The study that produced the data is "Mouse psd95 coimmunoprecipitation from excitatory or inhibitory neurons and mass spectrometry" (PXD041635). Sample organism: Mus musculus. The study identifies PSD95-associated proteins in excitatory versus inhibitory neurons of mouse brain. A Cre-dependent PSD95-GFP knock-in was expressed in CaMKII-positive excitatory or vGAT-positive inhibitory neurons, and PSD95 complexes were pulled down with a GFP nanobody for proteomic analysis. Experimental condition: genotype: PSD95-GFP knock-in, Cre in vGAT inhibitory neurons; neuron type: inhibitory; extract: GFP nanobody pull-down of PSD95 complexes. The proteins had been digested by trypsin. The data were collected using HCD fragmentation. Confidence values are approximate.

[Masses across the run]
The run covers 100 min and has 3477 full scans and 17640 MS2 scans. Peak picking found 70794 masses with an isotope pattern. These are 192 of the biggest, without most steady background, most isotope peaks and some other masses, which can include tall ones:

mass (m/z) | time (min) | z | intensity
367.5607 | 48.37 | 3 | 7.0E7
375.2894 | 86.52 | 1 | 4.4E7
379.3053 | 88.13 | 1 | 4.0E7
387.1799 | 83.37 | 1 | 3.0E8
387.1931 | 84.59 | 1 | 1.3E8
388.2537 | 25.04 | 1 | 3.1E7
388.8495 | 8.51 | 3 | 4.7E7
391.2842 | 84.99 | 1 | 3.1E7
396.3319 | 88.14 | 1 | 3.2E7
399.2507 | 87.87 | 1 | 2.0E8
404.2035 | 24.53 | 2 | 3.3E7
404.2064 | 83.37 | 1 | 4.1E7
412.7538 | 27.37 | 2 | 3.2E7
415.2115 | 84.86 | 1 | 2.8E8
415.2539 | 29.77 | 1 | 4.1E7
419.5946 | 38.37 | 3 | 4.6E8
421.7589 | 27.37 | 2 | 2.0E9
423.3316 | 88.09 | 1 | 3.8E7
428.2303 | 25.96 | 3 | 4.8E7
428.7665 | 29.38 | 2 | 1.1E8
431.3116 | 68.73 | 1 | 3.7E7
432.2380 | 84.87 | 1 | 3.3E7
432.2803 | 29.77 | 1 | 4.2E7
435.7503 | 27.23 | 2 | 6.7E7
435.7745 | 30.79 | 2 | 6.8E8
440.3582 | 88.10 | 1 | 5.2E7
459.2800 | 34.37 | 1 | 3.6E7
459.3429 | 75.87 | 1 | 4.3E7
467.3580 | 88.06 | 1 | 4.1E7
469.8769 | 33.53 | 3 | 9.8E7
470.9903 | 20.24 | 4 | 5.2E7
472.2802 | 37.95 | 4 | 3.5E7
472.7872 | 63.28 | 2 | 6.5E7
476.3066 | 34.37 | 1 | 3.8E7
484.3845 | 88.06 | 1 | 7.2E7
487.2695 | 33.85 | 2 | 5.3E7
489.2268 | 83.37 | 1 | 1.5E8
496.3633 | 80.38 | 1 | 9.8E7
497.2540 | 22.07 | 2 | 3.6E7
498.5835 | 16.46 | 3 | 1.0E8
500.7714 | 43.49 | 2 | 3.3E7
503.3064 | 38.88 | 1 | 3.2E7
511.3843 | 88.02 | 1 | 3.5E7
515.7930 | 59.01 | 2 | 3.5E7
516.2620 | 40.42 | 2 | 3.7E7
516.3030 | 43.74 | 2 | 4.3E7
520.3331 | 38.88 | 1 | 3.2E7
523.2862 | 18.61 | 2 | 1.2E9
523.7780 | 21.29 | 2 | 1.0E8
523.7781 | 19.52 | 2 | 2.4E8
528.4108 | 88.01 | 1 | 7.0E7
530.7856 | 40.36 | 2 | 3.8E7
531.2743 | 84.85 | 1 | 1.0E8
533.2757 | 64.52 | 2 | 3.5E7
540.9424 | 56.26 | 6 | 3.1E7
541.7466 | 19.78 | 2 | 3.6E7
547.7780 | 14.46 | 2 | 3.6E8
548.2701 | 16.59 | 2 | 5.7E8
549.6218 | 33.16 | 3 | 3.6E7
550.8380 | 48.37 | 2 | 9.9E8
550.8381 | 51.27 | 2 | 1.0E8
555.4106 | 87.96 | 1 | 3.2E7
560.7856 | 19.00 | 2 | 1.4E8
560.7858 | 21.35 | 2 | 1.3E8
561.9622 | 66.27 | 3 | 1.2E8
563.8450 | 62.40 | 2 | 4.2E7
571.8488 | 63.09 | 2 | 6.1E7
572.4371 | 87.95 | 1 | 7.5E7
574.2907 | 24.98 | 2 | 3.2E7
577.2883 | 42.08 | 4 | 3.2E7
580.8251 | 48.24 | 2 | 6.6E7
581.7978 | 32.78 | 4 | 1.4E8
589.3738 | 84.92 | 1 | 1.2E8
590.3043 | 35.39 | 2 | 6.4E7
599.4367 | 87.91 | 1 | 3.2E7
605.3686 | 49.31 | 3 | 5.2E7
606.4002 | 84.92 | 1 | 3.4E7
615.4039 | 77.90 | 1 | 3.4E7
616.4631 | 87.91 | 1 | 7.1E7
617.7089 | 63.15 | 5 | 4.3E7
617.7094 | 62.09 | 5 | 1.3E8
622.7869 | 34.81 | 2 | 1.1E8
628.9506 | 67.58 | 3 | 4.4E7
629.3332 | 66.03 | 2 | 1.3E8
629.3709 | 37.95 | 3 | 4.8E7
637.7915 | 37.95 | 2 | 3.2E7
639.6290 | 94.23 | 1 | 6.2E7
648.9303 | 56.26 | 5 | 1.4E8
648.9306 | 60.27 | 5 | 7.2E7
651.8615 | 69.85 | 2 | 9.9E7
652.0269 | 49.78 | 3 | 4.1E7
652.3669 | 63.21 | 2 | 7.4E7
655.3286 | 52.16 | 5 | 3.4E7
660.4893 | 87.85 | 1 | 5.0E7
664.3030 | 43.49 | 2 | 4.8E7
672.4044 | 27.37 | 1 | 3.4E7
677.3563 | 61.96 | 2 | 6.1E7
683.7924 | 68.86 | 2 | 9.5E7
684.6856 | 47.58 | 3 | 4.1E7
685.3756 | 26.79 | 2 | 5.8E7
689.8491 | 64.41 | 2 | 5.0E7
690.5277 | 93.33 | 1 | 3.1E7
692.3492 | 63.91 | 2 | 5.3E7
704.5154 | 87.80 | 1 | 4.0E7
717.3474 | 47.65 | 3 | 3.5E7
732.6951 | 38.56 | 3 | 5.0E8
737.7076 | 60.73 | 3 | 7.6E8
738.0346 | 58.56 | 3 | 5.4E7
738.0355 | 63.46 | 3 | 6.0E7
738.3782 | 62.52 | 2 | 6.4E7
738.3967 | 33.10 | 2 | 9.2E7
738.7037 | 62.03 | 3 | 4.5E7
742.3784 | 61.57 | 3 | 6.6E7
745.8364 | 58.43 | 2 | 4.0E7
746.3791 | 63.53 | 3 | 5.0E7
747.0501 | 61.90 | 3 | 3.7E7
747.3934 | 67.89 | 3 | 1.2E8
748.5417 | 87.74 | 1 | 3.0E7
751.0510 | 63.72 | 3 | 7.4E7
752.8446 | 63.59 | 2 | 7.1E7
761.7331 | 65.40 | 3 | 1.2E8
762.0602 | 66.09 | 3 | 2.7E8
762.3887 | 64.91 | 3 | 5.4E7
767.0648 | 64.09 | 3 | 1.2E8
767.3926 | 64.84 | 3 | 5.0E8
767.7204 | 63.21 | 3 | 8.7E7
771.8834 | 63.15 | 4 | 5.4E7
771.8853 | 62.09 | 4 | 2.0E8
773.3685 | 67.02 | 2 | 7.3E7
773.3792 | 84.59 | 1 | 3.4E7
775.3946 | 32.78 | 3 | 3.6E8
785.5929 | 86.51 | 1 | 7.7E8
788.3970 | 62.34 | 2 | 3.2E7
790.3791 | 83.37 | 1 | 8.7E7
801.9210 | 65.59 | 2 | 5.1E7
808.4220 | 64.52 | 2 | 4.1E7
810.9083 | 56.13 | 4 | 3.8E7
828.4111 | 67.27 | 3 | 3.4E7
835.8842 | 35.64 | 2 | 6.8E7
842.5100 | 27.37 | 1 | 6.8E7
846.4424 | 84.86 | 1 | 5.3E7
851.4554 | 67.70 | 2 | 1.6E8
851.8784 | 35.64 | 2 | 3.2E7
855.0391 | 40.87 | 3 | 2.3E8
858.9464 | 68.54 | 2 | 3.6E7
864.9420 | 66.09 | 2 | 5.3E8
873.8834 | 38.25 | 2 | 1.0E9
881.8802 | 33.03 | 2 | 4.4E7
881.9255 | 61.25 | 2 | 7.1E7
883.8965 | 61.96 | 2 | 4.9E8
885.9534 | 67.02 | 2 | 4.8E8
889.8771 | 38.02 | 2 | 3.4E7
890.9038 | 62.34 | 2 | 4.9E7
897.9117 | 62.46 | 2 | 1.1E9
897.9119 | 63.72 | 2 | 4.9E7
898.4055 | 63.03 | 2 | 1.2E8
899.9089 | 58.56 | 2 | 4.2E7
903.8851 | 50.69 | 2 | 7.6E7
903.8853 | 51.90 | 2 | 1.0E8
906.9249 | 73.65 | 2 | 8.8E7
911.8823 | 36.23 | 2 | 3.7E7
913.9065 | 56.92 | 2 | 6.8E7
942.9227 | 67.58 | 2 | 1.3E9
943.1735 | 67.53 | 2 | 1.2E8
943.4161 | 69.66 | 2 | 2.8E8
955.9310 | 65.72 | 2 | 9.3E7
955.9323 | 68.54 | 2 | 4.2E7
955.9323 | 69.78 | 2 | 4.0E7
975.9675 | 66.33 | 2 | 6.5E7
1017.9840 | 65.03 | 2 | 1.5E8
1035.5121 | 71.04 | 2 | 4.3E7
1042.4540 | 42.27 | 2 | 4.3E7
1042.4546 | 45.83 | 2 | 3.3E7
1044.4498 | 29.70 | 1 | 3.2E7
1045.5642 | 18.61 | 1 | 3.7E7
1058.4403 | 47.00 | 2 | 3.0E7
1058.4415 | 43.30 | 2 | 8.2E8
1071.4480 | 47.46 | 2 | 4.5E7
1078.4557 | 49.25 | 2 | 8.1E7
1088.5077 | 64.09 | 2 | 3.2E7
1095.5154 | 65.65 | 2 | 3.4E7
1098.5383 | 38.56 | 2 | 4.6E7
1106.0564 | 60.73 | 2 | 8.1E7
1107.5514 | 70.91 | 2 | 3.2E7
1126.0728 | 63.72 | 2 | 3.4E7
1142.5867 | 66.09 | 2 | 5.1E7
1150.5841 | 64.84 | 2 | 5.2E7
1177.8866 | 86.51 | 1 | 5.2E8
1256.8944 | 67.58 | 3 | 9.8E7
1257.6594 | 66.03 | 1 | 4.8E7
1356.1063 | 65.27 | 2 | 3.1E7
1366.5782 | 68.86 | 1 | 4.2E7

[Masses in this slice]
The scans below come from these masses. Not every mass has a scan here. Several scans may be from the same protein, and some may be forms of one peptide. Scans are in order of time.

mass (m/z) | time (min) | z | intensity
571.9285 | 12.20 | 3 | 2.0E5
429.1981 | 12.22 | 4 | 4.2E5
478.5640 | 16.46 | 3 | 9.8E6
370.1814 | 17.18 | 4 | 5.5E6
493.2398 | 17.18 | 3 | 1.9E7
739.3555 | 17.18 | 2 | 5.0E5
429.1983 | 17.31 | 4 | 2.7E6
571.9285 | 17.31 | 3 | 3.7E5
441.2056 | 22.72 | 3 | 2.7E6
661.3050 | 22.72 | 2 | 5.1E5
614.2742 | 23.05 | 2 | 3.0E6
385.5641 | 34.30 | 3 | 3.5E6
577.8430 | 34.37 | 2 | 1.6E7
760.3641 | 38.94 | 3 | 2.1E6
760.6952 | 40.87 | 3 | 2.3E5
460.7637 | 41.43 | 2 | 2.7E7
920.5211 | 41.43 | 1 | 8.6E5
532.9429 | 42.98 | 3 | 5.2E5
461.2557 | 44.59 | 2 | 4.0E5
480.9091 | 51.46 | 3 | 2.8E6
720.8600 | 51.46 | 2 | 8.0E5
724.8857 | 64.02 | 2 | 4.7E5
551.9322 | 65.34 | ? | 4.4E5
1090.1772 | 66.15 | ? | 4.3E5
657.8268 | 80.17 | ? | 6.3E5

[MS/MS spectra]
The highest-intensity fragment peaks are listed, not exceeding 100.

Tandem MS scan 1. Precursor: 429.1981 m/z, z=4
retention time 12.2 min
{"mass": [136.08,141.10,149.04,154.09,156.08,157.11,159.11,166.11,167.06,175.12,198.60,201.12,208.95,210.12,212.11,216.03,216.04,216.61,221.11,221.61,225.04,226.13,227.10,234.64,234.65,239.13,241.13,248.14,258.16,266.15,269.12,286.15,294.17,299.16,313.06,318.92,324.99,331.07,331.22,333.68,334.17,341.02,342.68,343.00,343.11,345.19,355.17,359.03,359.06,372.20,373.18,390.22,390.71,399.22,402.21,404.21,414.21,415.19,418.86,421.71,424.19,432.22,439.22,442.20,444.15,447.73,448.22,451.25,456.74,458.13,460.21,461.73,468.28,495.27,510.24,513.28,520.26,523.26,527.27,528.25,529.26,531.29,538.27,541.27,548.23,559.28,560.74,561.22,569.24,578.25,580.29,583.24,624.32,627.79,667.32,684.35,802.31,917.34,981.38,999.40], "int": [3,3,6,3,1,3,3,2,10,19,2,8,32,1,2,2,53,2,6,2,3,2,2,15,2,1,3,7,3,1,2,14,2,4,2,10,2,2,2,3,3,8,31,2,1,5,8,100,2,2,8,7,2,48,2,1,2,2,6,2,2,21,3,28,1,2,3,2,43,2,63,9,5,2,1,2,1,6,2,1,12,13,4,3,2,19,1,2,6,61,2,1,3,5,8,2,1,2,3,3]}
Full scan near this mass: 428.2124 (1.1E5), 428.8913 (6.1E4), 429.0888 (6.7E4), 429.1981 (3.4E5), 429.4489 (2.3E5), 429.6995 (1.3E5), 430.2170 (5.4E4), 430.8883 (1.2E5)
Top candidate: RESSVY(+79.97)DISEHRR
Confidence: strong
Could also be: none
From: Glutamate receptor ionotropic, NMDA 2B (Grin2b, Q01097)
Interpreted peaks:
- y1, 175.12
- y2, 331.22
- y2++, 166.11
- y3, 468.28
- y3++, 234.64
- y4++, 299.16
- y5, 684.35
- y5++, 342.68
- y6++, 399.22
- y7++, 456.74
- y8++, 578.25
- y9++, 627.79
- y9+++, 418.86
- b2, 286.15
- b3, 373.18
- b4, 460.21
- b5, 559.28
- b6, 802.31
- b7, 917.34
- y1-H2O, 157.11
- y3-NH3, 451.25
- y3-NH3++, 226.13
- y4-NH3, 580.29
- y5-NH3, 667.32
- y5-H2O++, 333.68
- y5-NH3++, 334.17
- y6-H2O++, 390.22
- y6-NH3++, 390.71
- y7-H2O++, 447.73
- y7-NH3++, 448.22
- y8-H2O++, 569.24
- b2-NH3, 269.12
- b3-H2O, 355.17
- b4-H2O, 442.20
- b4-H2O++, 221.61
- b5-H2O, 541.27
- a2, 258.16
- a3, 345.19
- a4, 432.22
- a5, 531.29
- int. IS, 201.12
- int. HR, 294.17
- int. Y(+79.97)D-CO, 331.07
- int. VY(+79.97), 343.11
- int. Y(+79.97)D, 359.06
- int. VY(+79.97)D, 458.13
- int. SEHR, 510.24
- immonium Y, 136.08
- immonium Y(ph), 216.04

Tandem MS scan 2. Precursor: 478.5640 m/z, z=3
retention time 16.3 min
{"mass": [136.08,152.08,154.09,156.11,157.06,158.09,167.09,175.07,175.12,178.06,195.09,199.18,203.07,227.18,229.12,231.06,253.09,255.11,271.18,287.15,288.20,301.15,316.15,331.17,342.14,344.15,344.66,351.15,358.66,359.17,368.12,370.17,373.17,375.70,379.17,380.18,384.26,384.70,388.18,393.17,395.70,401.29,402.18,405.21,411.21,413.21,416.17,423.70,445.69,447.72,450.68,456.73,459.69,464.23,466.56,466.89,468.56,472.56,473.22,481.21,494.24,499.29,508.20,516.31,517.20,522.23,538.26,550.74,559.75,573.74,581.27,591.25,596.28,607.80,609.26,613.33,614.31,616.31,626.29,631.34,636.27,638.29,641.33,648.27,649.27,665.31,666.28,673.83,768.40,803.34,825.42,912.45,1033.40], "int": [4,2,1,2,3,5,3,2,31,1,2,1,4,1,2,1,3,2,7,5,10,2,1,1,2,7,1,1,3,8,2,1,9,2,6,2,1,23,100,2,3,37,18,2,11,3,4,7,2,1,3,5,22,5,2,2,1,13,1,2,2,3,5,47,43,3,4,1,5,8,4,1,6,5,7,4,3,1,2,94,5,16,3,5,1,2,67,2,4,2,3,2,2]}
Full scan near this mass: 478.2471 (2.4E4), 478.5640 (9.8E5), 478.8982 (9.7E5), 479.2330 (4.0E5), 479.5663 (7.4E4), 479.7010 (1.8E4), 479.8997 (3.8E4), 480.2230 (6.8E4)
Top candidate: SDRYSGHDDLIR
Confidence: very strong
Could also be: none
From: Glutamate receptor ionotropic, NMDA 2B (Grin2b, Q01097)
Interpreted peaks:
- y1, 175.12
- y2, 288.20
- y3, 401.29
- y4, 516.31
- y5, 631.34
- y6, 768.40
- y6++, 384.70
- y7, 825.42
- y7++, 413.21
- y8, 912.45
- y8++, 456.73
- y9++, 538.26
- y10++, 616.31
- y10+++, 411.21
- y11++, 673.83
- b2, 203.07
- b3, 359.17
- b4, 522.23
- b5, 609.26
- b6, 666.28
- b7, 803.34
- b7++, 402.18
- b8++, 459.69
- b9, 1033.40
- b9++, 517.20
- b10++, 573.74
- y1-NH3, 158.09
- y2-NH3, 271.18
- y3-NH3, 384.26
- y4-NH3, 499.29
- y5-H2O, 613.33
- y5-NH3, 614.31
- y6-H2O++, 375.70
- y8-H2O++, 447.72
- y10-NH3++, 607.80
- y11-NH3++, 665.31
- b3-NH3, 342.14
- b5-H2O, 591.25
- b6-H2O, 648.27
- b7-H2O++, 393.17
- b8-H2O++, 450.68
- b9-H2O++, 508.20
- a2, 175.07
- a3, 331.17
- a4, 494.24
- a5, 581.27
- a6, 638.29
- precursor-H2O+++, 472.56
- int. GH-CO, 167.09
- int. GH, 195.09
- int. LI-CO, 199.18
- int. LI, 227.18
- int. DL, 229.12
- int. DD, 231.06
- int. HD, 253.09
- int. DDL, 344.15
- int. HDD, 368.12
- int. RYSG, 464.23
- int. HDDL, 481.21
- immonium Y, 136.08

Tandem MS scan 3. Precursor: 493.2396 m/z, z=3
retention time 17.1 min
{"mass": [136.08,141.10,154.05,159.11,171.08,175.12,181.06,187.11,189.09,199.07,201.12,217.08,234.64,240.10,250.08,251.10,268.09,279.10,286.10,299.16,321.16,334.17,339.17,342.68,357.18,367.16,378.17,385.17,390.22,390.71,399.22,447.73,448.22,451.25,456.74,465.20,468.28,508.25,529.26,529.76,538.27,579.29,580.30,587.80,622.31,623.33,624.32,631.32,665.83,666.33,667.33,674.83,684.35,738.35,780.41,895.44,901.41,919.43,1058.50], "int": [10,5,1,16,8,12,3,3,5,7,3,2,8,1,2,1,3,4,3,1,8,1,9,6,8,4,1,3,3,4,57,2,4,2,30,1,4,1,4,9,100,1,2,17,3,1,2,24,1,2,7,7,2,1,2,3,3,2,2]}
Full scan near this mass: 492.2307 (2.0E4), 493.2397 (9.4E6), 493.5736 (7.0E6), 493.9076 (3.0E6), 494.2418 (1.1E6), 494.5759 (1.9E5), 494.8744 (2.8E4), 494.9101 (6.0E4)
Against scan 1, the neutral mass is about 236.07 Da lighter. The peaks in common include that scan's y1, y3, y3++, y4++, y5, y5++, y6++ and y7++.
Top candidate: ESSVYDISEHRR
Confidence: very strong
Could also be: none
From: Glutamate receptor ionotropic, NMDA 2B (Grin2b, Q01097)
Interpreted peaks:
- y1, 175.12
- y3, 468.28
- y3++, 234.64
- y4++, 299.16
- y5, 684.35
- y5++, 342.68
- y6++, 399.22
- y7++, 456.74
- y8++, 538.27
- y9++, 587.80
- y10++, 631.32
- y11++, 674.83
- b2, 217.08
- y3-NH3, 451.25
- y4-NH3, 580.30
- y5-NH3, 667.33
- y5-NH3++, 334.17
- y6-NH3, 780.41
- y6-H2O++, 390.22
- y6-NH3++, 390.71
- y7-NH3, 895.44
- y7-H2O++, 447.73
- y7-NH3++, 448.22
- y8-NH3, 1058.50
- y8-H2O++, 529.26
- y8-NH3++, 529.76
- y9-NH3++, 579.29
- y10-H2O++, 622.31
- y11-H2O++, 665.83
- y11-NH3++, 666.33
- b2-H2O, 199.07
- b3-H2O, 286.10
- b4-H2O, 385.17
- a2, 189.09
- int. SV-CO, 159.11
- int. SV, 187.11
- int. IS, 201.12
- int. YD-CO, 251.10
- int. YD, 279.10
- int. VYD, 378.17
- int. SVYD, 465.20
- immonium Y, 136.08

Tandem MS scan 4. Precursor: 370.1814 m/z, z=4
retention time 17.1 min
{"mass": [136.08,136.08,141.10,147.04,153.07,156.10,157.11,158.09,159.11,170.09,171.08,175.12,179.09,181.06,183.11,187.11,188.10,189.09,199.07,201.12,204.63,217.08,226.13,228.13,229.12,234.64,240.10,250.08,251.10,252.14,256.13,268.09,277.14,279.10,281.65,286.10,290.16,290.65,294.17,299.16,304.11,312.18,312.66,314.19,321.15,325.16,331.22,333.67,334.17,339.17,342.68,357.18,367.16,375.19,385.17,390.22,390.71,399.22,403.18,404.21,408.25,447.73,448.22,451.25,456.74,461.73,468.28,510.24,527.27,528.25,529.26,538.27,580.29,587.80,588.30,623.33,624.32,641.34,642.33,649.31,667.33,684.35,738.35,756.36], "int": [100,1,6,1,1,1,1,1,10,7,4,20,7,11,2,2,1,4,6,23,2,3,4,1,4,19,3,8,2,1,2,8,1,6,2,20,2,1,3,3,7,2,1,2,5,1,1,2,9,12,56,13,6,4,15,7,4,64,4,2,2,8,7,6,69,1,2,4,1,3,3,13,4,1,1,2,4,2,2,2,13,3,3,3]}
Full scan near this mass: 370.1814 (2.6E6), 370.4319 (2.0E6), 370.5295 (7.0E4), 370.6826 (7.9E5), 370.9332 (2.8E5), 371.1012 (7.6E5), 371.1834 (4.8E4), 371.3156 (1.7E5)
The same neutral mass as scan 3, at another charge and at about the same time. Shared peaks include that scan's y3++, y4++, y5, y5++, y6++, y7++, y8++ and y9++.
Top candidate: ESSVYDISEHRR
Confidence: very strong
Could also be: none
From: Glutamate receptor ionotropic, NMDA 2B (Grin2b, Q01097)
Interpreted peaks:
- y1, 175.12
- y2, 331.22
- y3, 468.28
- y3++, 234.64
- y4++, 299.16
- y5, 684.35
- y5++, 342.68
- y6++, 399.22
- y7++, 456.74
- y8++, 538.27
- y9++, 587.80
- b2, 217.08
- b3, 304.11
- b4, 403.18
- y1-H2O, 157.11
- y1-NH3, 158.09
- y2-NH3, 314.19
- y3-NH3, 451.25
- y3-NH3++, 226.13
- y4-NH3, 580.29
- y4-H2O++, 290.16
- y4-NH3++, 290.65
- y5-NH3, 667.33
- y5-H2O++, 333.67
- y5-NH3++, 334.17
- y6-H2O++, 390.22
- y6-NH3++, 390.71
- y7-H2O++, 447.73
- y7-NH3++, 448.22
- y8-H2O++, 529.26
- b2-H2O, 199.07
- b3-H2O, 286.10
- b4-H2O, 385.17
- a2, 189.09
- a4, 375.19
- int. SV-CO, 159.11
- int. IS-H2O, 183.11
- int. SV, 187.11
- int. IS, 201.12
- int. DI, 229.12
- int. YD-CO, 251.10
- int. YD, 279.10
- int. HR, 294.17
- int. SEHR, 510.24
- immonium Y, 136.08
- y9++ isotope, 588.30

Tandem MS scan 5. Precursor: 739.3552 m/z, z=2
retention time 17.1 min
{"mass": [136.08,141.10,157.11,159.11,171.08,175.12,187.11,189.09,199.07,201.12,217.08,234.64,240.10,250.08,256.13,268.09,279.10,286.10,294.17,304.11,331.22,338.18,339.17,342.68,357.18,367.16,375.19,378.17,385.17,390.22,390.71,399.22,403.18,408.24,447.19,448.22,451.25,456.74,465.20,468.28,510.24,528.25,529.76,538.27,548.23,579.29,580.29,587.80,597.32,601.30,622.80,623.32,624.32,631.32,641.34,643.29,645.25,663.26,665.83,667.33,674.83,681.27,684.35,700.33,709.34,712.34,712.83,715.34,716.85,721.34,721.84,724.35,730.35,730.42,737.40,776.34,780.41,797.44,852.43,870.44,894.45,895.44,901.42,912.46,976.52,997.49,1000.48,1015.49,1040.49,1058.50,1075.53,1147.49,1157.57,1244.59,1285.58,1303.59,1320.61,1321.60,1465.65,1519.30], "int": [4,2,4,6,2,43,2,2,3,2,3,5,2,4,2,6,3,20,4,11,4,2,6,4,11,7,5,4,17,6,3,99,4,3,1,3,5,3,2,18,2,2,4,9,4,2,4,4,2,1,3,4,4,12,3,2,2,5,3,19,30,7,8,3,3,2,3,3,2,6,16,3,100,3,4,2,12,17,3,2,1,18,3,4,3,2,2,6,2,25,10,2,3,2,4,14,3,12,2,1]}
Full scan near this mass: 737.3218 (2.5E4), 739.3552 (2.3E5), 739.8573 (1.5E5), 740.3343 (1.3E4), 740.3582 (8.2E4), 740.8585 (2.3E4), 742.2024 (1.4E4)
Same neutral mass as scan 4, at another charge and at about the same time. Shared peaks include scan 4's y1, y2, y3, y5, y6++, y7++, y8++ and y9++.
Top candidate: ESSVYDISEHRR
Confidence: very strong
Could also be: none
From: Glutamate receptor ionotropic, NMDA 2B (Grin2b, Q01097)
Interpreted peaks:
- y1, 175.12
- y2, 331.22
- y3, 468.28
- y4, 597.32
- y5, 684.35
- y6, 797.44
- y6++, 399.22
- y7, 912.46
- y7++, 456.74
- y8, 1075.53
- y8++, 538.27
- y9++, 587.80
- y10++, 631.32
- y11++, 674.83
- b2, 217.08
- b3, 304.11
- b4, 403.18
- b6, 681.27
- b10, 1147.49
- b11, 1303.59
- y1-H2O, 157.11
- y3-NH3, 451.25
- y4-NH3, 580.29
- y5-NH3, 667.33
- y6-NH3, 780.41
- y6-H2O++, 390.22
- y6-NH3++, 390.71
- y7-H2O, 894.45
- y7-NH3, 895.44
- y7-NH3++, 448.22
- y8-NH3, 1058.50
- y8-NH3++, 529.76
- y9-NH3, 1157.57
- y9-NH3++, 579.29
- y10-NH3, 1244.59
- y10-NH3++, 622.80
- y11-H2O++, 665.83
- b2-H2O, 199.07
- b3-H2O, 286.10
- b4-H2O, 385.17
- b5-H2O, 548.23
- b6-H2O, 663.26
- b7-H2O, 776.34
- b11-H2O, 1285.58
- b11-H2O++, 643.29
- a2, 189.09
- a4, 375.19
- precursor-H2O++, 730.35
- int. SV-CO, 159.11
- int. SV, 187.11
- int. IS, 201.12
- int. YD, 279.10
- int. HR, 294.17
- int. VYD, 378.17
- int. SVYD, 465.20
- int. SEHR, 510.24
- immonium Y, 136.08

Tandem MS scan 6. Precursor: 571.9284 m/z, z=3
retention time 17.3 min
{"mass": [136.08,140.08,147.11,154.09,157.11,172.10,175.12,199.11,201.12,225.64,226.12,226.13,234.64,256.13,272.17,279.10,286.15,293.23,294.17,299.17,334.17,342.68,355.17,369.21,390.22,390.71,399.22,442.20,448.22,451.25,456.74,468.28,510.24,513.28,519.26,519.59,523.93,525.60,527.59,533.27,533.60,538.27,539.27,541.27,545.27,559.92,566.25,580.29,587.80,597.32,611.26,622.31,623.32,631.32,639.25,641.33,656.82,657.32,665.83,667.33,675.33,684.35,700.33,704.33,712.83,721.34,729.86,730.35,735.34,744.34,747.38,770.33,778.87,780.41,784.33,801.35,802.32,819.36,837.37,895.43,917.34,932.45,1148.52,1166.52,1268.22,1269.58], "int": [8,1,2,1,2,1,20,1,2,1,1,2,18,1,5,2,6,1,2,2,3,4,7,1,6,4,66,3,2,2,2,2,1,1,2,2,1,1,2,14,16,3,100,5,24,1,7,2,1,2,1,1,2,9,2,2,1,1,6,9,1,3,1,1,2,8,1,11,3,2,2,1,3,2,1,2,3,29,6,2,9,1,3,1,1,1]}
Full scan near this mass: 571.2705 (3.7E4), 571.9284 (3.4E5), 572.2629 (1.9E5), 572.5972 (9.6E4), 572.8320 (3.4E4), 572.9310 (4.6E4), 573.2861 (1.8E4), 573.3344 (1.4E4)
Same neutral mass as scan 1, at another charge, but 5 min later. A modification may sit on another residue here, which would move the fragments between the two sites. Shared peaks include scan 1's y1, y3, y3++, y4++, y5, y5++, y6++ and y7++.
Top candidate: RES(+79.97)SVYDISEHRR
Confidence: strong
Could also be: RESS(+79.97)VYDISEHRR [very weak]
Too few site-determining ions to place the modification firmly.
From: Glutamate receptor ionotropic, NMDA 2B (Grin2b, Q01097)
Interpreted peaks (first sequence):
- y1, 175.12
- y3, 468.28
- y3++, 234.64
- y4, 597.32
- y4++, 299.17
- y5, 684.35
- y5++, 342.68
- y6++, 399.22
- y7++, 456.74
- y8++, 538.27
- y9++, 587.80
- y10++, 631.32
- b2, 286.15
- b5, 639.25
- b7, 917.34
- b12++, 770.33
- y1-H2O, 157.11
- y3-NH3, 451.25
- y3-NH3++, 226.13
- y4-NH3, 580.29
- y5-NH3, 667.33
- y5-NH3++, 334.17
- y6-NH3, 780.41
- y6-H2O++, 390.22
- y6-NH3++, 390.71
- y7-NH3, 895.43
- y7-NH3++, 448.22
- y10-H2O++, 622.31
- y11-H3PO4++, 665.83
- y12-H3PO4++, 730.35
- b3-H3PO4, 355.17
- b4-H3PO4, 442.20
- b5-H3PO4, 541.27
- b6-H3PO4, 704.33
- b7-H3PO4, 819.36
- b8-H3PO4, 932.45
- b9-H3PO4++, 510.24
- b10-H3PO4, 1148.52
- b12-H3PO4++, 721.34
- a5, 611.26
- precursor-H3PO4+++, 539.27
- precursor-NH3+++, 566.25
- int. IS, 201.12
- int. YD, 279.10
- int. HR, 294.17
- immonium Y, 136.08

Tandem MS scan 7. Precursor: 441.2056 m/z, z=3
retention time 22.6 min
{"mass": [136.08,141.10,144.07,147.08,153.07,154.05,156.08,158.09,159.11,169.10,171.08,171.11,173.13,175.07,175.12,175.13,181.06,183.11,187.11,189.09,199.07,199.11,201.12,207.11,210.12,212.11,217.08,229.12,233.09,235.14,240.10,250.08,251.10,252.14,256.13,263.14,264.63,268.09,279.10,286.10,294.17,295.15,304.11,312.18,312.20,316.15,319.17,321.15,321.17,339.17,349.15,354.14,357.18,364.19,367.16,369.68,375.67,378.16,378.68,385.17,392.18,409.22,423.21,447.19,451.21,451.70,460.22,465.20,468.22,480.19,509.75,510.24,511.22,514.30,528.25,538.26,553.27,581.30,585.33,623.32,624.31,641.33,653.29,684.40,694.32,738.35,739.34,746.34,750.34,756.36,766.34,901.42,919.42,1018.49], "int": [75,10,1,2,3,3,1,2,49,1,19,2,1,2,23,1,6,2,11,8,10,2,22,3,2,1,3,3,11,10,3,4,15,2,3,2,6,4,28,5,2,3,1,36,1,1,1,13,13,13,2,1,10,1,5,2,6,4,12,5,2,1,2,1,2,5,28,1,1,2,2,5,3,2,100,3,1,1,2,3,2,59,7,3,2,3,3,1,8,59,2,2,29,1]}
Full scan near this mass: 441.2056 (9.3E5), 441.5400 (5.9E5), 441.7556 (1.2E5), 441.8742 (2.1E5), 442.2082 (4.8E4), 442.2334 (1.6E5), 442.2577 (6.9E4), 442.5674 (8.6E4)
Compared with scan 5, the neutral mass is about 156.10 Da lighter. The peaks in common include scan 5's b2, b3 and y1. Shifted by that mass, divided by the ion's charge: that scan's y3 to 312.18 (y2 here), y5 to 528.25 (y4 here), y6 to 641.33 (y5 here), y6++ to 321.17 (y5++ here), y7 to 756.36 (y6 here).
Top candidate: ESSVYDISEHR
Confidence: very strong
Could also be: none
From: Glutamate receptor ionotropic, NMDA 2B (Grin2b, Q01097)
Interpreted peaks:
- y1, 175.12
- y2, 312.18
- y4, 528.25
- y4++, 264.63
- y5, 641.33
- y5++, 321.17
- y6, 756.36
- y6++, 378.68
- y7, 919.42
- y7++, 460.22
- y8, 1018.49
- y8++, 509.75
- y9++, 553.27
- b2, 217.08
- b3, 304.11
- y1-NH3, 158.09
- y2-H2O, 294.17
- y2-NH3, 295.15
- y3-H2O, 423.21
- y3-H2O++, 212.11
- y4-H2O, 510.24
- y4-NH3, 511.22
- y5-H2O, 623.32
- y5-NH3, 624.31
- y6-H2O, 738.35
- y6-NH3, 739.34
- y6-H2O++, 369.68
- y7-H2O, 901.42
- y7-H2O++, 451.21
- y7-NH3++, 451.70
- b2-H2O, 199.07
- b3-H2O, 286.10
- b4-H2O, 385.17
- a2, 189.09
- int. SS-CO, 147.08
- int. SV-CO, 159.11
- int. SV-H2O, 169.10
- int. IS-CO, 173.13
- int. SS, 175.07
- int. IS-H2O, 183.11
- int. SV, 187.11
- int. IS, 201.12
- int. DI, 229.12
- int. VY-CO, 235.14
- int. YD-CO, 251.10
- int. VY, 263.14
- int. YD, 279.10
- int. DIS, 316.15
- int. SEH, 354.14
- int. VYD, 378.16
- int. YDI, 392.18
- int. SVYD, 465.20
- immonium Y, 136.08

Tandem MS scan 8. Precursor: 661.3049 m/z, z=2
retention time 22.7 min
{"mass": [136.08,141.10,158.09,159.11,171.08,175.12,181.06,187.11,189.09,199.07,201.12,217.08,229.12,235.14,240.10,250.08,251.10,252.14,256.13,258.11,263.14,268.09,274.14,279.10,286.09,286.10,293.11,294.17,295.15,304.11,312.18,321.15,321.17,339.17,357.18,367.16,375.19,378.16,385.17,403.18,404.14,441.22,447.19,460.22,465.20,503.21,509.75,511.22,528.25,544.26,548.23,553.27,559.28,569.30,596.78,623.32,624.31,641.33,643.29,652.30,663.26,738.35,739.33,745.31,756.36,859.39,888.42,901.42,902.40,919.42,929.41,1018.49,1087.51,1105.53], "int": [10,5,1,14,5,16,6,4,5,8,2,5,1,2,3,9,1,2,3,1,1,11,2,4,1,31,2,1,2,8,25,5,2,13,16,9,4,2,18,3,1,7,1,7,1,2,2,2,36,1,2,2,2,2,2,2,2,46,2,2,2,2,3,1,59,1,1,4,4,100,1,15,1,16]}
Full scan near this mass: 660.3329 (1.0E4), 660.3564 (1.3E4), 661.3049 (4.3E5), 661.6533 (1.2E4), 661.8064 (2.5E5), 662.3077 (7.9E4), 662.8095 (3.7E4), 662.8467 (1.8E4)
The same neutral mass as scan 7, in a different charge state and at about the same time. Shared peaks include scan 7's y5, y5++, y6, y7, y7++, y8, y8++ and y9++.
Top candidate: ESSVYDISEHR
Confidence: very strong
Could also be: none
From: Glutamate receptor ionotropic, NMDA 2B (Grin2b, Q01097)
Interpreted peaks:
- y1, 175.12
- y2, 312.18
- y3, 441.22
- y4, 528.25
- y5, 641.33
- y5++, 321.17
- y6, 756.36
- y7, 919.42
- y7++, 460.22
- y8, 1018.49
- y8++, 509.75
- y9, 1105.53
- y9++, 553.27
- y10++, 596.78
- b2, 217.08
- b3, 304.11
- b4, 403.18
- y1-NH3, 158.09
- y2-H2O, 294.17
- y2-NH3, 295.15
- y4-NH3, 511.22
- y5-H2O, 623.32
- y5-NH3, 624.31
- y6-H2O, 738.35
- y6-NH3, 739.33
- y7-H2O, 901.42
- y7-NH3, 902.40
- y9-H2O, 1087.51
- y9-H2O++, 544.26
- b2-H2O, 199.07
- b3-H2O, 286.10
- b4-H2O, 385.17
- b5-H2O, 548.23
- b6-H2O, 663.26
- a2, 189.09
- a4, 375.19
- precursor-H2O++, 652.30
- int. SV-CO, 159.11
- int. SV, 187.11
- int. IS, 201.12
- int. DI, 229.12
- int. VY-CO, 235.14
- int. YD-CO, 251.10
- int. SSV-H2O, 256.13
- int. VY, 263.14
- int. SSV, 274.14
- int. YD, 279.10
- int. VYD, 378.16
- int. SVYD, 465.20
- immonium Y, 136.08

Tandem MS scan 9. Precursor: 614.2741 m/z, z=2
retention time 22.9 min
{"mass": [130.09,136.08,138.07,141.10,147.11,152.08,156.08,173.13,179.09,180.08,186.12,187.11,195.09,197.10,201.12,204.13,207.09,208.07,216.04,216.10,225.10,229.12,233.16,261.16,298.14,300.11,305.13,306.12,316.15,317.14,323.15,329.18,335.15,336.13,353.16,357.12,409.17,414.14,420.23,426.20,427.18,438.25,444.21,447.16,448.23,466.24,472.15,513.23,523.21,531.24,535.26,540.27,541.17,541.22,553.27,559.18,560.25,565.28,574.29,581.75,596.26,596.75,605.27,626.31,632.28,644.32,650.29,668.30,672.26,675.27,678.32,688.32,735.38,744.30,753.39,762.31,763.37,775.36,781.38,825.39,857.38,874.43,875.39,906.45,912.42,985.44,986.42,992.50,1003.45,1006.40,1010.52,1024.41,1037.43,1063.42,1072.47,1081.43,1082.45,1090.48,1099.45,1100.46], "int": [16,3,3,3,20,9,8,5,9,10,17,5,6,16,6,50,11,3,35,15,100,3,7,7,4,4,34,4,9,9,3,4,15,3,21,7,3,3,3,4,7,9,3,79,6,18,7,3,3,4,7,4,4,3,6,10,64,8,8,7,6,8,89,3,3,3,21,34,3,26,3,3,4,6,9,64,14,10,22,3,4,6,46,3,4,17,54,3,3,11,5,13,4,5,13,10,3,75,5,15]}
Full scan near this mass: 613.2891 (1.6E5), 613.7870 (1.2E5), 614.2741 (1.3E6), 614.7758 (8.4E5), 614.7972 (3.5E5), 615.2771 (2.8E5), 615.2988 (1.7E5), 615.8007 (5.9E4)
Top candidate: HSQLSDLY(+79.97)GK
Confidence: very strong
Could also be: none
From: Glutamate receptor ionotropic, NMDA 2B (Grin2b, Q01097)
Interpreted peaks:
- y1, 147.11
- y2, 204.13
- y3, 447.16
- y4, 560.25
- y5, 675.27
- y6, 762.31
- y7, 875.39
- y8, 1003.45
- y9, 1090.48
- b2, 225.10
- b3, 353.16
- b4, 466.24
- b5, 553.27
- b6, 668.30
- b7, 781.38
- b8, 1024.41
- b9, 1081.43
- b9++, 541.22
- y1-NH3, 130.09
- y2-H2O, 186.12
- y2-NH3, 187.11
- y6-H2O, 744.30
- y7-H2O, 857.38
- y8-H2O, 985.44
- y8-NH3, 986.42
- y9-H2O, 1072.47
- b2-H2O, 207.09
- b3-H2O, 335.15
- b3-NH3, 336.13
- b4-H2O, 448.23
- b5-H2O, 535.26
- b6-H2O, 650.29
- b7-H2O, 763.37
- b8-H2O, 1006.40
- b9-H2O, 1063.42
- a2, 197.10
- a4, 438.25
- a7, 753.39
- precursor-H3PO4++, 565.28
- precursor-H2O++, 605.27
- int. LS-CO, 173.13
- int. LS, 201.12
- int. SQ, 216.10
- int. DL, 229.12
- int. LSD-H2O, 298.14
- int. LSD, 316.15
- int. SQL, 329.18
- int. LY(+79.97), 357.12
- int. LY(+79.97)G, 414.14
- int. QLSD, 444.21
- int. DLY(+79.97), 472.15
- int. SDLY(+79.97), 559.18
- immonium Y, 136.08
- immonium Y(ph), 216.04

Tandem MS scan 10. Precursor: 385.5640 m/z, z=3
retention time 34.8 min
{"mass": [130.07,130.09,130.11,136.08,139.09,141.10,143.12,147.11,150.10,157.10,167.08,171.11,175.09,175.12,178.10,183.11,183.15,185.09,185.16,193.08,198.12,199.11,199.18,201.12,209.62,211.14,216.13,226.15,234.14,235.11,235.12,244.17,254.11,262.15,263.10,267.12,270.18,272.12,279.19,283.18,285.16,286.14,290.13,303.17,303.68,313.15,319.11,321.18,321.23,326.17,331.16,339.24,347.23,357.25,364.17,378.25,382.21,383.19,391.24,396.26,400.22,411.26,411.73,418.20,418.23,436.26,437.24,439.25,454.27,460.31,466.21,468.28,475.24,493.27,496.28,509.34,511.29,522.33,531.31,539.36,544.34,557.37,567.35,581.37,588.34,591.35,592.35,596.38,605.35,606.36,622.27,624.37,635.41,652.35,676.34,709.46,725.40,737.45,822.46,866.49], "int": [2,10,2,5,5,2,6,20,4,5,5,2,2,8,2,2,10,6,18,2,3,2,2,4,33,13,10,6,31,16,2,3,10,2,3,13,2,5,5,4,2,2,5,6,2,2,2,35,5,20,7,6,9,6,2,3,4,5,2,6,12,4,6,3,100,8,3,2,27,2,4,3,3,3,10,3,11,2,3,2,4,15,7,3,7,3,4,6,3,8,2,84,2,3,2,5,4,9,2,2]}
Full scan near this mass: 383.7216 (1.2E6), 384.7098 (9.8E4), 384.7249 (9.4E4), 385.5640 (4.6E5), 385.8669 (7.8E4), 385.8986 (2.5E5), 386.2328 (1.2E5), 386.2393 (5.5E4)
Top candidate: KPLDIGLPSSK
Confidence: very strong
Could also be: none
From: Glutamate receptor ionotropic, NMDA 2B (Grin2b, Q01097)
Interpreted peaks:
- y1, 147.11
- y2, 234.14
- y3, 321.18
- y4, 418.23
- y4++, 209.62
- y5, 531.31
- y6, 588.34
- b2, 226.15
- b3, 339.24
- b4, 454.27
- b5, 567.35
- b6, 624.37
- b7, 737.45
- y1-NH3, 130.09
- y2-H2O, 216.13
- y3-H2O, 303.17
- y4-H2O, 400.22
- b3-H2O, 321.23
- b4-H2O, 436.26
- b4-NH3, 437.24
- b6-H2O, 606.36
- b10-NH3++, 496.28
- a5, 539.36
- a6, 596.38
- a7, 709.46
- int. IG-CO, 143.12
- int. PS-CO, 157.10
- int. PS-H2O, 167.08
- int. IG, 171.11
- int. PL-CO, 183.15
- int. PS, 185.09
- int. PL, 211.14
- int. PSS-H2O, 254.11
- int. PSS, 272.12
- int. DIG, 286.14
- int. PLD, 326.17
- int. PLDI, 439.25

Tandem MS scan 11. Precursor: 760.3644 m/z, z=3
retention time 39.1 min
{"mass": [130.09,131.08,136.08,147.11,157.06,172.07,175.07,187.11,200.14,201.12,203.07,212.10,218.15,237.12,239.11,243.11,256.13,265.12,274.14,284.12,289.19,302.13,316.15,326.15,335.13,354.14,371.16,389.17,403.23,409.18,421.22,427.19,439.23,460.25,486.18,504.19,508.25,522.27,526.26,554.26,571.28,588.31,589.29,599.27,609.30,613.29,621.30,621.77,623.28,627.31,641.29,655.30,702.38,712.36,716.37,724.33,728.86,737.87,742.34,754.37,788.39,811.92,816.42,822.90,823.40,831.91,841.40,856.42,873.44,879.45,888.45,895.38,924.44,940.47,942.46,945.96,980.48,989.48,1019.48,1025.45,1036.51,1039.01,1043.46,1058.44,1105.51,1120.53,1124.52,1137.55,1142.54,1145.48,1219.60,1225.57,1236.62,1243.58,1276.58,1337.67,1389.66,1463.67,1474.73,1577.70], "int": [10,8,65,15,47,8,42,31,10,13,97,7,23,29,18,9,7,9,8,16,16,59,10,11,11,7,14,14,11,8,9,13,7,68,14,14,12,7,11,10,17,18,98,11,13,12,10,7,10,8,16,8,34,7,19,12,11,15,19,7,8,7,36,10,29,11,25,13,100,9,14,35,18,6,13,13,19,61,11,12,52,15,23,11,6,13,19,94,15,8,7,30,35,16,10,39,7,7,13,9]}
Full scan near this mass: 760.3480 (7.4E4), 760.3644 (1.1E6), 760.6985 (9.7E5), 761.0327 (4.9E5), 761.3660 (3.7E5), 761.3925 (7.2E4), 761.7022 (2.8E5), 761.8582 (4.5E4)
Top candidate: SDVSDISTHTVTYGNIEGNAAK
Confidence: very strong
Could also be: none
From: Glutamate receptor ionotropic, NMDA 2B (Grin2b, Q01097)
Interpreted peaks:
- y1, 147.11
- y2, 218.15
- y3, 289.19
- y4, 403.23
- y5, 460.25
- y6, 589.29
- y7, 702.38
- y8, 816.42
- y9, 873.44
- y10, 1036.51
- y11, 1137.55
- y12, 1236.62
- y13, 1337.67
- y14, 1474.73
- y14++, 737.87
- y15++, 788.39
- y16++, 831.91
- y17++, 888.45
- y18++, 945.96
- y19++, 989.48
- y20++, 1039.01
- b2, 203.07
- b3, 302.13
- b4, 389.17
- b5, 504.19
- b10, 1043.46
- b11, 1142.54
- b12, 1243.58
- b14, 1463.67
- b15, 1577.70
- y1-NH3, 130.09
- y2-H2O, 200.14
- y2-NH3, 201.12
- y6-H2O, 571.28
- y9-NH3, 856.42
- y10-NH3, 1019.48
- y11-NH3, 1120.53
- y12-NH3, 1219.60
- y14-H2O++, 728.86
- y16-H2O++, 822.90
- y16-NH3++, 823.40
- y17-H2O++, 879.45
- y19-H2O++, 980.48
- b3-H2O, 284.12
- b4-H2O, 371.16
- b5-H2O, 486.18
- b6-H2O, 599.27
- b10-H2O, 1025.45
- b11-H2O, 1124.52
- b12-H2O, 1225.57
- b12-H2O++, 613.29
- a2, 175.07
- a3, 274.14
- int. GN, 172.07
- int. VS, 187.11
- int. TY-CO, 237.12
- int. TH, 239.11
- int. GNA, 243.11
- int. TY, 265.12
- int. SDI, 316.15
- int. STH, 326.15
- int. YGN, 335.13
- int. STHT, 427.19
- int. ISTH, 439.23
- immonium Y, 136.08

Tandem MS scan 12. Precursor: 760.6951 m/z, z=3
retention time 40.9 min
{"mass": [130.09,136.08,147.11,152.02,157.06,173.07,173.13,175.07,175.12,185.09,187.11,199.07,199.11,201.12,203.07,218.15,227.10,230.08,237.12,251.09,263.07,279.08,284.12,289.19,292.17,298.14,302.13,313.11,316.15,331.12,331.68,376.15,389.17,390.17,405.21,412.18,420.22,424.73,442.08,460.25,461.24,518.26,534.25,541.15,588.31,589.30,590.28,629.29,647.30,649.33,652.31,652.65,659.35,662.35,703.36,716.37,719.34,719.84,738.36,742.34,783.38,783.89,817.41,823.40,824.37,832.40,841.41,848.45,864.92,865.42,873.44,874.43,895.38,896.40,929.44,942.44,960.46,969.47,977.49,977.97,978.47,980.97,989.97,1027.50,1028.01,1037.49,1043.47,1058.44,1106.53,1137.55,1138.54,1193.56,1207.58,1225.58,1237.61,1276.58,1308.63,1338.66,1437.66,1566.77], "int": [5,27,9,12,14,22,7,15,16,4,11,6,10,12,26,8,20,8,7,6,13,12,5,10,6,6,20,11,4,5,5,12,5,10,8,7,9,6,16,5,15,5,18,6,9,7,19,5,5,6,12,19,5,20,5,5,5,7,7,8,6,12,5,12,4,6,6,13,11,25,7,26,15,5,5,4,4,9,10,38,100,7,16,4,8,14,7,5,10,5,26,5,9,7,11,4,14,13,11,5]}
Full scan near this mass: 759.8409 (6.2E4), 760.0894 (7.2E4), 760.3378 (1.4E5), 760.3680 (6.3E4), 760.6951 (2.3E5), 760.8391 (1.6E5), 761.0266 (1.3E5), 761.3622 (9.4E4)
Relative to scan 11, the neutral mass is about 0.99 Da heavier. Shared peaks include that scan's b2, b3, b4, b10, y1, y2 and y3. Moved by the same mass: scan 11's y5 to 461.24, y6 to 590.28, y7 to 703.36, y8 to 817.41, y9 to 874.43.
Top candidate: SDVSDISTHTVTYGNIEGN(+0.98)AAK
Confidence: strong
Could also be: none
From: Glutamate receptor ionotropic, NMDA 2B (Grin2b, Q01097)
Interpreted peaks:
- y1, 147.11
- y2, 218.15
- y3, 289.19
- y5, 461.24
- y6, 590.28
- y7, 703.36
- y8, 817.41
- y9, 874.43
- y10, 1037.49
- y11, 1138.54
- y12, 1237.61
- y13, 1338.66
- y14++, 738.36
- y16++, 832.40
- y19++, 989.97
- b2, 203.07
- b3, 302.13
- b4, 389.17
- b10, 1043.47
- y1-NH3, 130.09
- y2-NH3, 201.12
- y16-H2O++, 823.40
- y19-H2O++, 980.97
- b3-H2O, 284.12
- b12-H2O, 1225.58
- a2, 175.07
- int. SDI-H2O, 298.14
- int. SDI, 316.15
- immonium Y, 136.08

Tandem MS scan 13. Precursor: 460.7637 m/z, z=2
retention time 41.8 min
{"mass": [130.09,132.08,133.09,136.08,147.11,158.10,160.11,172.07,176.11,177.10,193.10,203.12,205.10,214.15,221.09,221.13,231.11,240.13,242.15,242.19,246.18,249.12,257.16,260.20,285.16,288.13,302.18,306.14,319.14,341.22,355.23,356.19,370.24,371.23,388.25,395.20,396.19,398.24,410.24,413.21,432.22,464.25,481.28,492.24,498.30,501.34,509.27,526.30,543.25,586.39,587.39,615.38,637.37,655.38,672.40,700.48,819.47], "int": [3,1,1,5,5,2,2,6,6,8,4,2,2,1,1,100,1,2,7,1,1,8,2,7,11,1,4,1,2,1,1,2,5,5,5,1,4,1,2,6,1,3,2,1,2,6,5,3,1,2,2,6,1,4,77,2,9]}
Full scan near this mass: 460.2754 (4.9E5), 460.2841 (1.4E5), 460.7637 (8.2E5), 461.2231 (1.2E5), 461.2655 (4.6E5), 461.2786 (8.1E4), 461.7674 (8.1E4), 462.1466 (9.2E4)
Top candidate: TFGNLQLK
Confidence: very strong
Could also be: none
From: Glutamate receptor ionotropic, NMDA 2B (Grin2b, Q01097)
Interpreted peaks:
- y1, 147.11
- y2, 260.20
- y3, 388.25
- y4, 501.34
- y5, 615.38
- y6, 672.40
- y7, 819.47
- y7++, 410.24
- b2, 249.12
- b3, 306.14
- y1-NH3, 130.09
- y2-H2O, 242.19
- y3-H2O, 370.24
- y3-NH3, 371.23
- y6-NH3, 655.38
- b2-H2O, 231.11
- b3-H2O, 288.13
- a2, 221.13
- int. GN, 172.07
- int. FG-CO, 177.10
- int. FG, 205.10
- int. LQ-CO, 214.15
- int. LQ, 242.15
- int. GNL, 285.16
- int. FGN, 319.14
- int. LQL, 355.23
- int. NLQ, 356.19
- int. GNLQ, 413.21
- int. FGNL, 432.22

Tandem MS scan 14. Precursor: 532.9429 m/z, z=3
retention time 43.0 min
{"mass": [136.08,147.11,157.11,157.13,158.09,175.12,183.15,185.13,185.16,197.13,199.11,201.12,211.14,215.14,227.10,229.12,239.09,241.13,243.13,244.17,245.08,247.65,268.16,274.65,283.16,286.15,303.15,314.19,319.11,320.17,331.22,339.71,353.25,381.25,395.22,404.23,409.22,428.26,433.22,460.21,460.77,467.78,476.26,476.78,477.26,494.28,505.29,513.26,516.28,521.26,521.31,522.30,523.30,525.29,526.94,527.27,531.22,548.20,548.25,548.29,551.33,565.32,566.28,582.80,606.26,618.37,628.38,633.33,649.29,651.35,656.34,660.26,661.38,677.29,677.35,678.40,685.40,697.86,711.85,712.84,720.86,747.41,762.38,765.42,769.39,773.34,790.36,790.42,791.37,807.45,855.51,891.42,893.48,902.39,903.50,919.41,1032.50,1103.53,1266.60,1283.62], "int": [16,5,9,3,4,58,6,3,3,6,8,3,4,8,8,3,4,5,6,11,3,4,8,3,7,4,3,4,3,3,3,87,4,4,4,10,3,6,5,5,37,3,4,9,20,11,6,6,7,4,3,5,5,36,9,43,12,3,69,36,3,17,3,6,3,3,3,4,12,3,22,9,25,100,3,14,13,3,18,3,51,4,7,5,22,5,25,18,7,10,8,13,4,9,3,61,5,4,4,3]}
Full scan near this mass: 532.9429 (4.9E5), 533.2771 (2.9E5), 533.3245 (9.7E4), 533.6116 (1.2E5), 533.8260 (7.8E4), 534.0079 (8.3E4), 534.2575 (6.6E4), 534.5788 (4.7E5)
Top candidate: REFDEIELAYRR
Confidence: very strong
Could also be: none
From: Glutamate receptor ionotropic, NMDA 2B (Grin2b, Q01097)
Interpreted peaks:
- y1, 175.12
- y2, 331.22
- y3, 494.28
- y3++, 247.65
- y4, 565.32
- y4++, 283.16
- y5, 678.40
- y5++, 339.71
- y6, 807.45
- y6++, 404.23
- y7++, 460.77
- y8++, 525.29
- y9++, 582.80
- y10++, 656.34
- y11++, 720.86
- b2, 286.15
- b3, 433.22
- b4, 548.25
- b5, 677.29
- b7, 919.41
- b7++, 460.21
- b8, 1032.50
- b9, 1103.53
- b10, 1266.60
- b11++, 711.85
- y1-H2O, 157.11
- y1-NH3, 158.09
- y2-NH3, 314.19
- y3-NH3, 477.26
- y4-NH3, 548.29
- y4-NH3++, 274.65
- y5-NH3, 661.38
- y6-NH3, 790.42
- y6-H2O++, 395.22
- y7-NH3, 903.50
- y8-H2O++, 516.28
- b4-NH3, 531.22
- b5-NH3, 660.26
- b6-NH3, 773.34
- b7-NH3, 902.39
- a5, 649.29
- a7, 891.42
- precursor-H2O+++, 526.94
- precursor-NH3+++, 527.27
- int. LA-CO, 157.13
- int. LA, 185.13
- int. EI-CO, 215.14
- int. EI, 243.13
- int. DE, 245.08
- int. YR, 320.17
- immonium Y, 136.08

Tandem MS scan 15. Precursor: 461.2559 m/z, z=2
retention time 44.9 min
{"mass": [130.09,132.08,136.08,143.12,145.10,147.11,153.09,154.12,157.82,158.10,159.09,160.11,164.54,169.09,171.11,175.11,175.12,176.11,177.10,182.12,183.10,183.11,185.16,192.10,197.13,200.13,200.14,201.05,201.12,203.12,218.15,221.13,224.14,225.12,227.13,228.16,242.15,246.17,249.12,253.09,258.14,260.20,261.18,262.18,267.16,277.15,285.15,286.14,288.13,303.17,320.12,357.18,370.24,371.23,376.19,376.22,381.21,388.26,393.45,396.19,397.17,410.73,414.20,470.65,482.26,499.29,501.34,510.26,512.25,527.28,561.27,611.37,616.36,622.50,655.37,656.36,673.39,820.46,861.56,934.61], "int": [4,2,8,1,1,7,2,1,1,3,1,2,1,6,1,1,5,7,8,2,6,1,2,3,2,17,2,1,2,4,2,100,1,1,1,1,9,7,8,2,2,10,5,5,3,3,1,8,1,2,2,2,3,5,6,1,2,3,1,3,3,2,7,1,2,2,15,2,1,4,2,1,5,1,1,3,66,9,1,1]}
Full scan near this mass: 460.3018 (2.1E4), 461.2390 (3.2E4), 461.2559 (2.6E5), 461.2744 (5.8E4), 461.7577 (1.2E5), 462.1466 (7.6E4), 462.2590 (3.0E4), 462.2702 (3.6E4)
Relative to scan 13, the neutral mass is about 0.98 Da heavier. Shared peaks include that scan's b2, y1, y2, y3 and y4. Moved by the same mass, divided by the ion's charge: scan 13's y5 to 616.36, y6 to 673.39, y7 to 820.46, y7++ to 410.73.
Top candidate: TFGN(+0.98)LQLK
Confidence: very strong
Could also be: none
From: Glutamate receptor ionotropic, NMDA 2B (Grin2b, Q01097)
Interpreted peaks:
- y1, 147.11
- y2, 260.20
- y3, 388.26
- y4, 501.34
- y5, 616.36
- y6, 673.39
- y7, 820.46
- y7++, 410.73
- b2, 249.12
- y1-NH3, 130.09
- y3-H2O, 370.24
- y3-NH3, 371.23
- y6-NH3, 656.36
- b3-H2O, 288.13
- a2, 221.13
- int. LQ, 242.15
- int. GN(+0.98)L, 286.14
- int. FGN(+0.98), 320.12
- int. N(+0.98)LQ, 357.18
- int. GN(+0.98)LQ, 414.20

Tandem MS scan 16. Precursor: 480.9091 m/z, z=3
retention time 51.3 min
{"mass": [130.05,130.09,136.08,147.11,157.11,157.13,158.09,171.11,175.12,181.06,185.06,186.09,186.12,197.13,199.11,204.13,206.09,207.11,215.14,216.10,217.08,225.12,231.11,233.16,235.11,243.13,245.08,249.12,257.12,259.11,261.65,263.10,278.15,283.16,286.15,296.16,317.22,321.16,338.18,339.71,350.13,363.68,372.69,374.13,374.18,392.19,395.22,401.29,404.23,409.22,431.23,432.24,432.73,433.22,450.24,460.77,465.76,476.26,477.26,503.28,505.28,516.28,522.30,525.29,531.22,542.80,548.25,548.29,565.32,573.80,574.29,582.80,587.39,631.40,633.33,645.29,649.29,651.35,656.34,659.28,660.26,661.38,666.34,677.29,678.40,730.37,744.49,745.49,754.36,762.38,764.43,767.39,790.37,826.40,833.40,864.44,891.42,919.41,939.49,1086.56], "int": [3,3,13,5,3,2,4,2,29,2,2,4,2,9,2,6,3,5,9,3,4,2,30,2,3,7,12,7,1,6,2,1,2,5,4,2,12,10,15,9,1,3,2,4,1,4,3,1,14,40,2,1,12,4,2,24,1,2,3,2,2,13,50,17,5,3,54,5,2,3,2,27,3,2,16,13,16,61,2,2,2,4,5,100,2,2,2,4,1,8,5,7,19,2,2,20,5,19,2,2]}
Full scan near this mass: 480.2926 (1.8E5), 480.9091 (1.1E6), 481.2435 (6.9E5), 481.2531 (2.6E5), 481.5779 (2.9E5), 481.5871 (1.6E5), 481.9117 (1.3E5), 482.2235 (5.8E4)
Compared with scan 14, the neutral mass is about 156.10 Da lighter. Recurring here: scan 14's b2, b3, b4, b5, b7 and y1. Shifted by that mass, divided by the ion's charge: scan 14's y3 to 338.18 (y2 here), y4 to 409.22 (y3 here), y5 to 522.30 (y4 here), y5++ to 261.65 (y4++ here), y6 to 651.35 (y5 here).
Top candidate: REFDEIELAYR
Confidence: very strong
Could also be: none
From: Glutamate receptor ionotropic, NMDA 2B (Grin2b, Q01097)
Interpreted peaks:
- y1, 175.12
- y2, 338.18
- y3, 409.22
- y4, 522.30
- y4++, 261.65
- y5, 651.35
- y6, 764.43
- b2, 286.15
- b3, 433.22
- b4, 548.25
- b5, 677.29
- b6, 790.37
- b7, 919.41
- y1-H2O, 157.11
- y1-NH3, 158.09
- y2-NH3, 321.16
- y3-NH3, 392.19
- y4-NH3, 505.28
- y5-H2O, 633.33
- b4-NH3, 531.22
- b5-H2O, 659.28
- b5-NH3, 660.26
- a5, 649.29
- a6, 762.38
- a7, 891.42
- int. AY-CO, 207.11
- int. EI-CO, 215.14
- int. DE-CO, 217.08
- int. EI-H2O, 225.12
- int. AY, 235.11
- int. EI, 243.13
- int. DE, 245.08
- int. FD, 263.10
- immonium Y, 136.08

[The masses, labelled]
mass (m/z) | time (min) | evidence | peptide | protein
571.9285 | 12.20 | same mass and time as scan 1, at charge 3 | RESSVY(+79.97)DISEHRR | Grin2b
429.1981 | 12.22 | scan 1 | RESSVY(+79.97)DISEHRR | Grin2b
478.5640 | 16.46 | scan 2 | SDRYSGHDDLIR | Grin2b
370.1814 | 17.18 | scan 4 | ESSVYDISEHRR | Grin2b
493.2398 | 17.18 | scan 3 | ESSVYDISEHRR | Grin2b
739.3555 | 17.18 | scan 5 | ESSVYDISEHRR | Grin2b
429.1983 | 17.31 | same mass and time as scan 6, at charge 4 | RES(+79.97)SVYDISEHRR (site uncertain) | Grin2b
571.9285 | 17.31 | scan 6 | RES(+79.97)SVYDISEHRR (site uncertain) | Grin2b
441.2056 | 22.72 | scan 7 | ESSVYDISEHR | Grin2b
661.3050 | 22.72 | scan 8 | ESSVYDISEHR | Grin2b
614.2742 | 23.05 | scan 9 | HSQLSDLY(+79.97)GK | Grin2b
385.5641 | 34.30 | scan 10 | KPLDIGLPSSK | Grin2b
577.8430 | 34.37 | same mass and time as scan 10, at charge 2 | KPLDIGLPSSK | Grin2b
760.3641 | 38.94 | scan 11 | SDVSDISTHTVTYGNIEGNAAK | Grin2b
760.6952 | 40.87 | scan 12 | SDVSDISTHTVTYGNIEGN(+0.98)AAK | Grin2b
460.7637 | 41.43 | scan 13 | TFGNLQLK | Grin2b
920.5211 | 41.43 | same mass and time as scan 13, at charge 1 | TFGNLQLK | Grin2b
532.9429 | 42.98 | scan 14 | REFDEIELAYRR | Grin2b
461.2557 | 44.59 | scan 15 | TFGN(+0.98)LQLK | Grin2b
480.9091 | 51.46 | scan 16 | REFDEIELAYR | Grin2b
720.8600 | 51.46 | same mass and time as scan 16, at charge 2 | REFDEIELAYR | Grin2b
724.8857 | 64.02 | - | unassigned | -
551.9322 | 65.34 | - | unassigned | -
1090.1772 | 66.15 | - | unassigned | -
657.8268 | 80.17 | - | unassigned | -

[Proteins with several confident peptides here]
- Scans 1, 2, 3, 4, 5, 6, 7, 8, 9, 10, 11, 12, 13, 14, 15 and 16: 10 peptides of Glutamate receptor ionotropic, NMDA 2B (Grin2b, Q01097). These scans cover residues 927-939, 969-976, 1021-1041, 1046-1079 and 1100-1111 of its 1482 residues.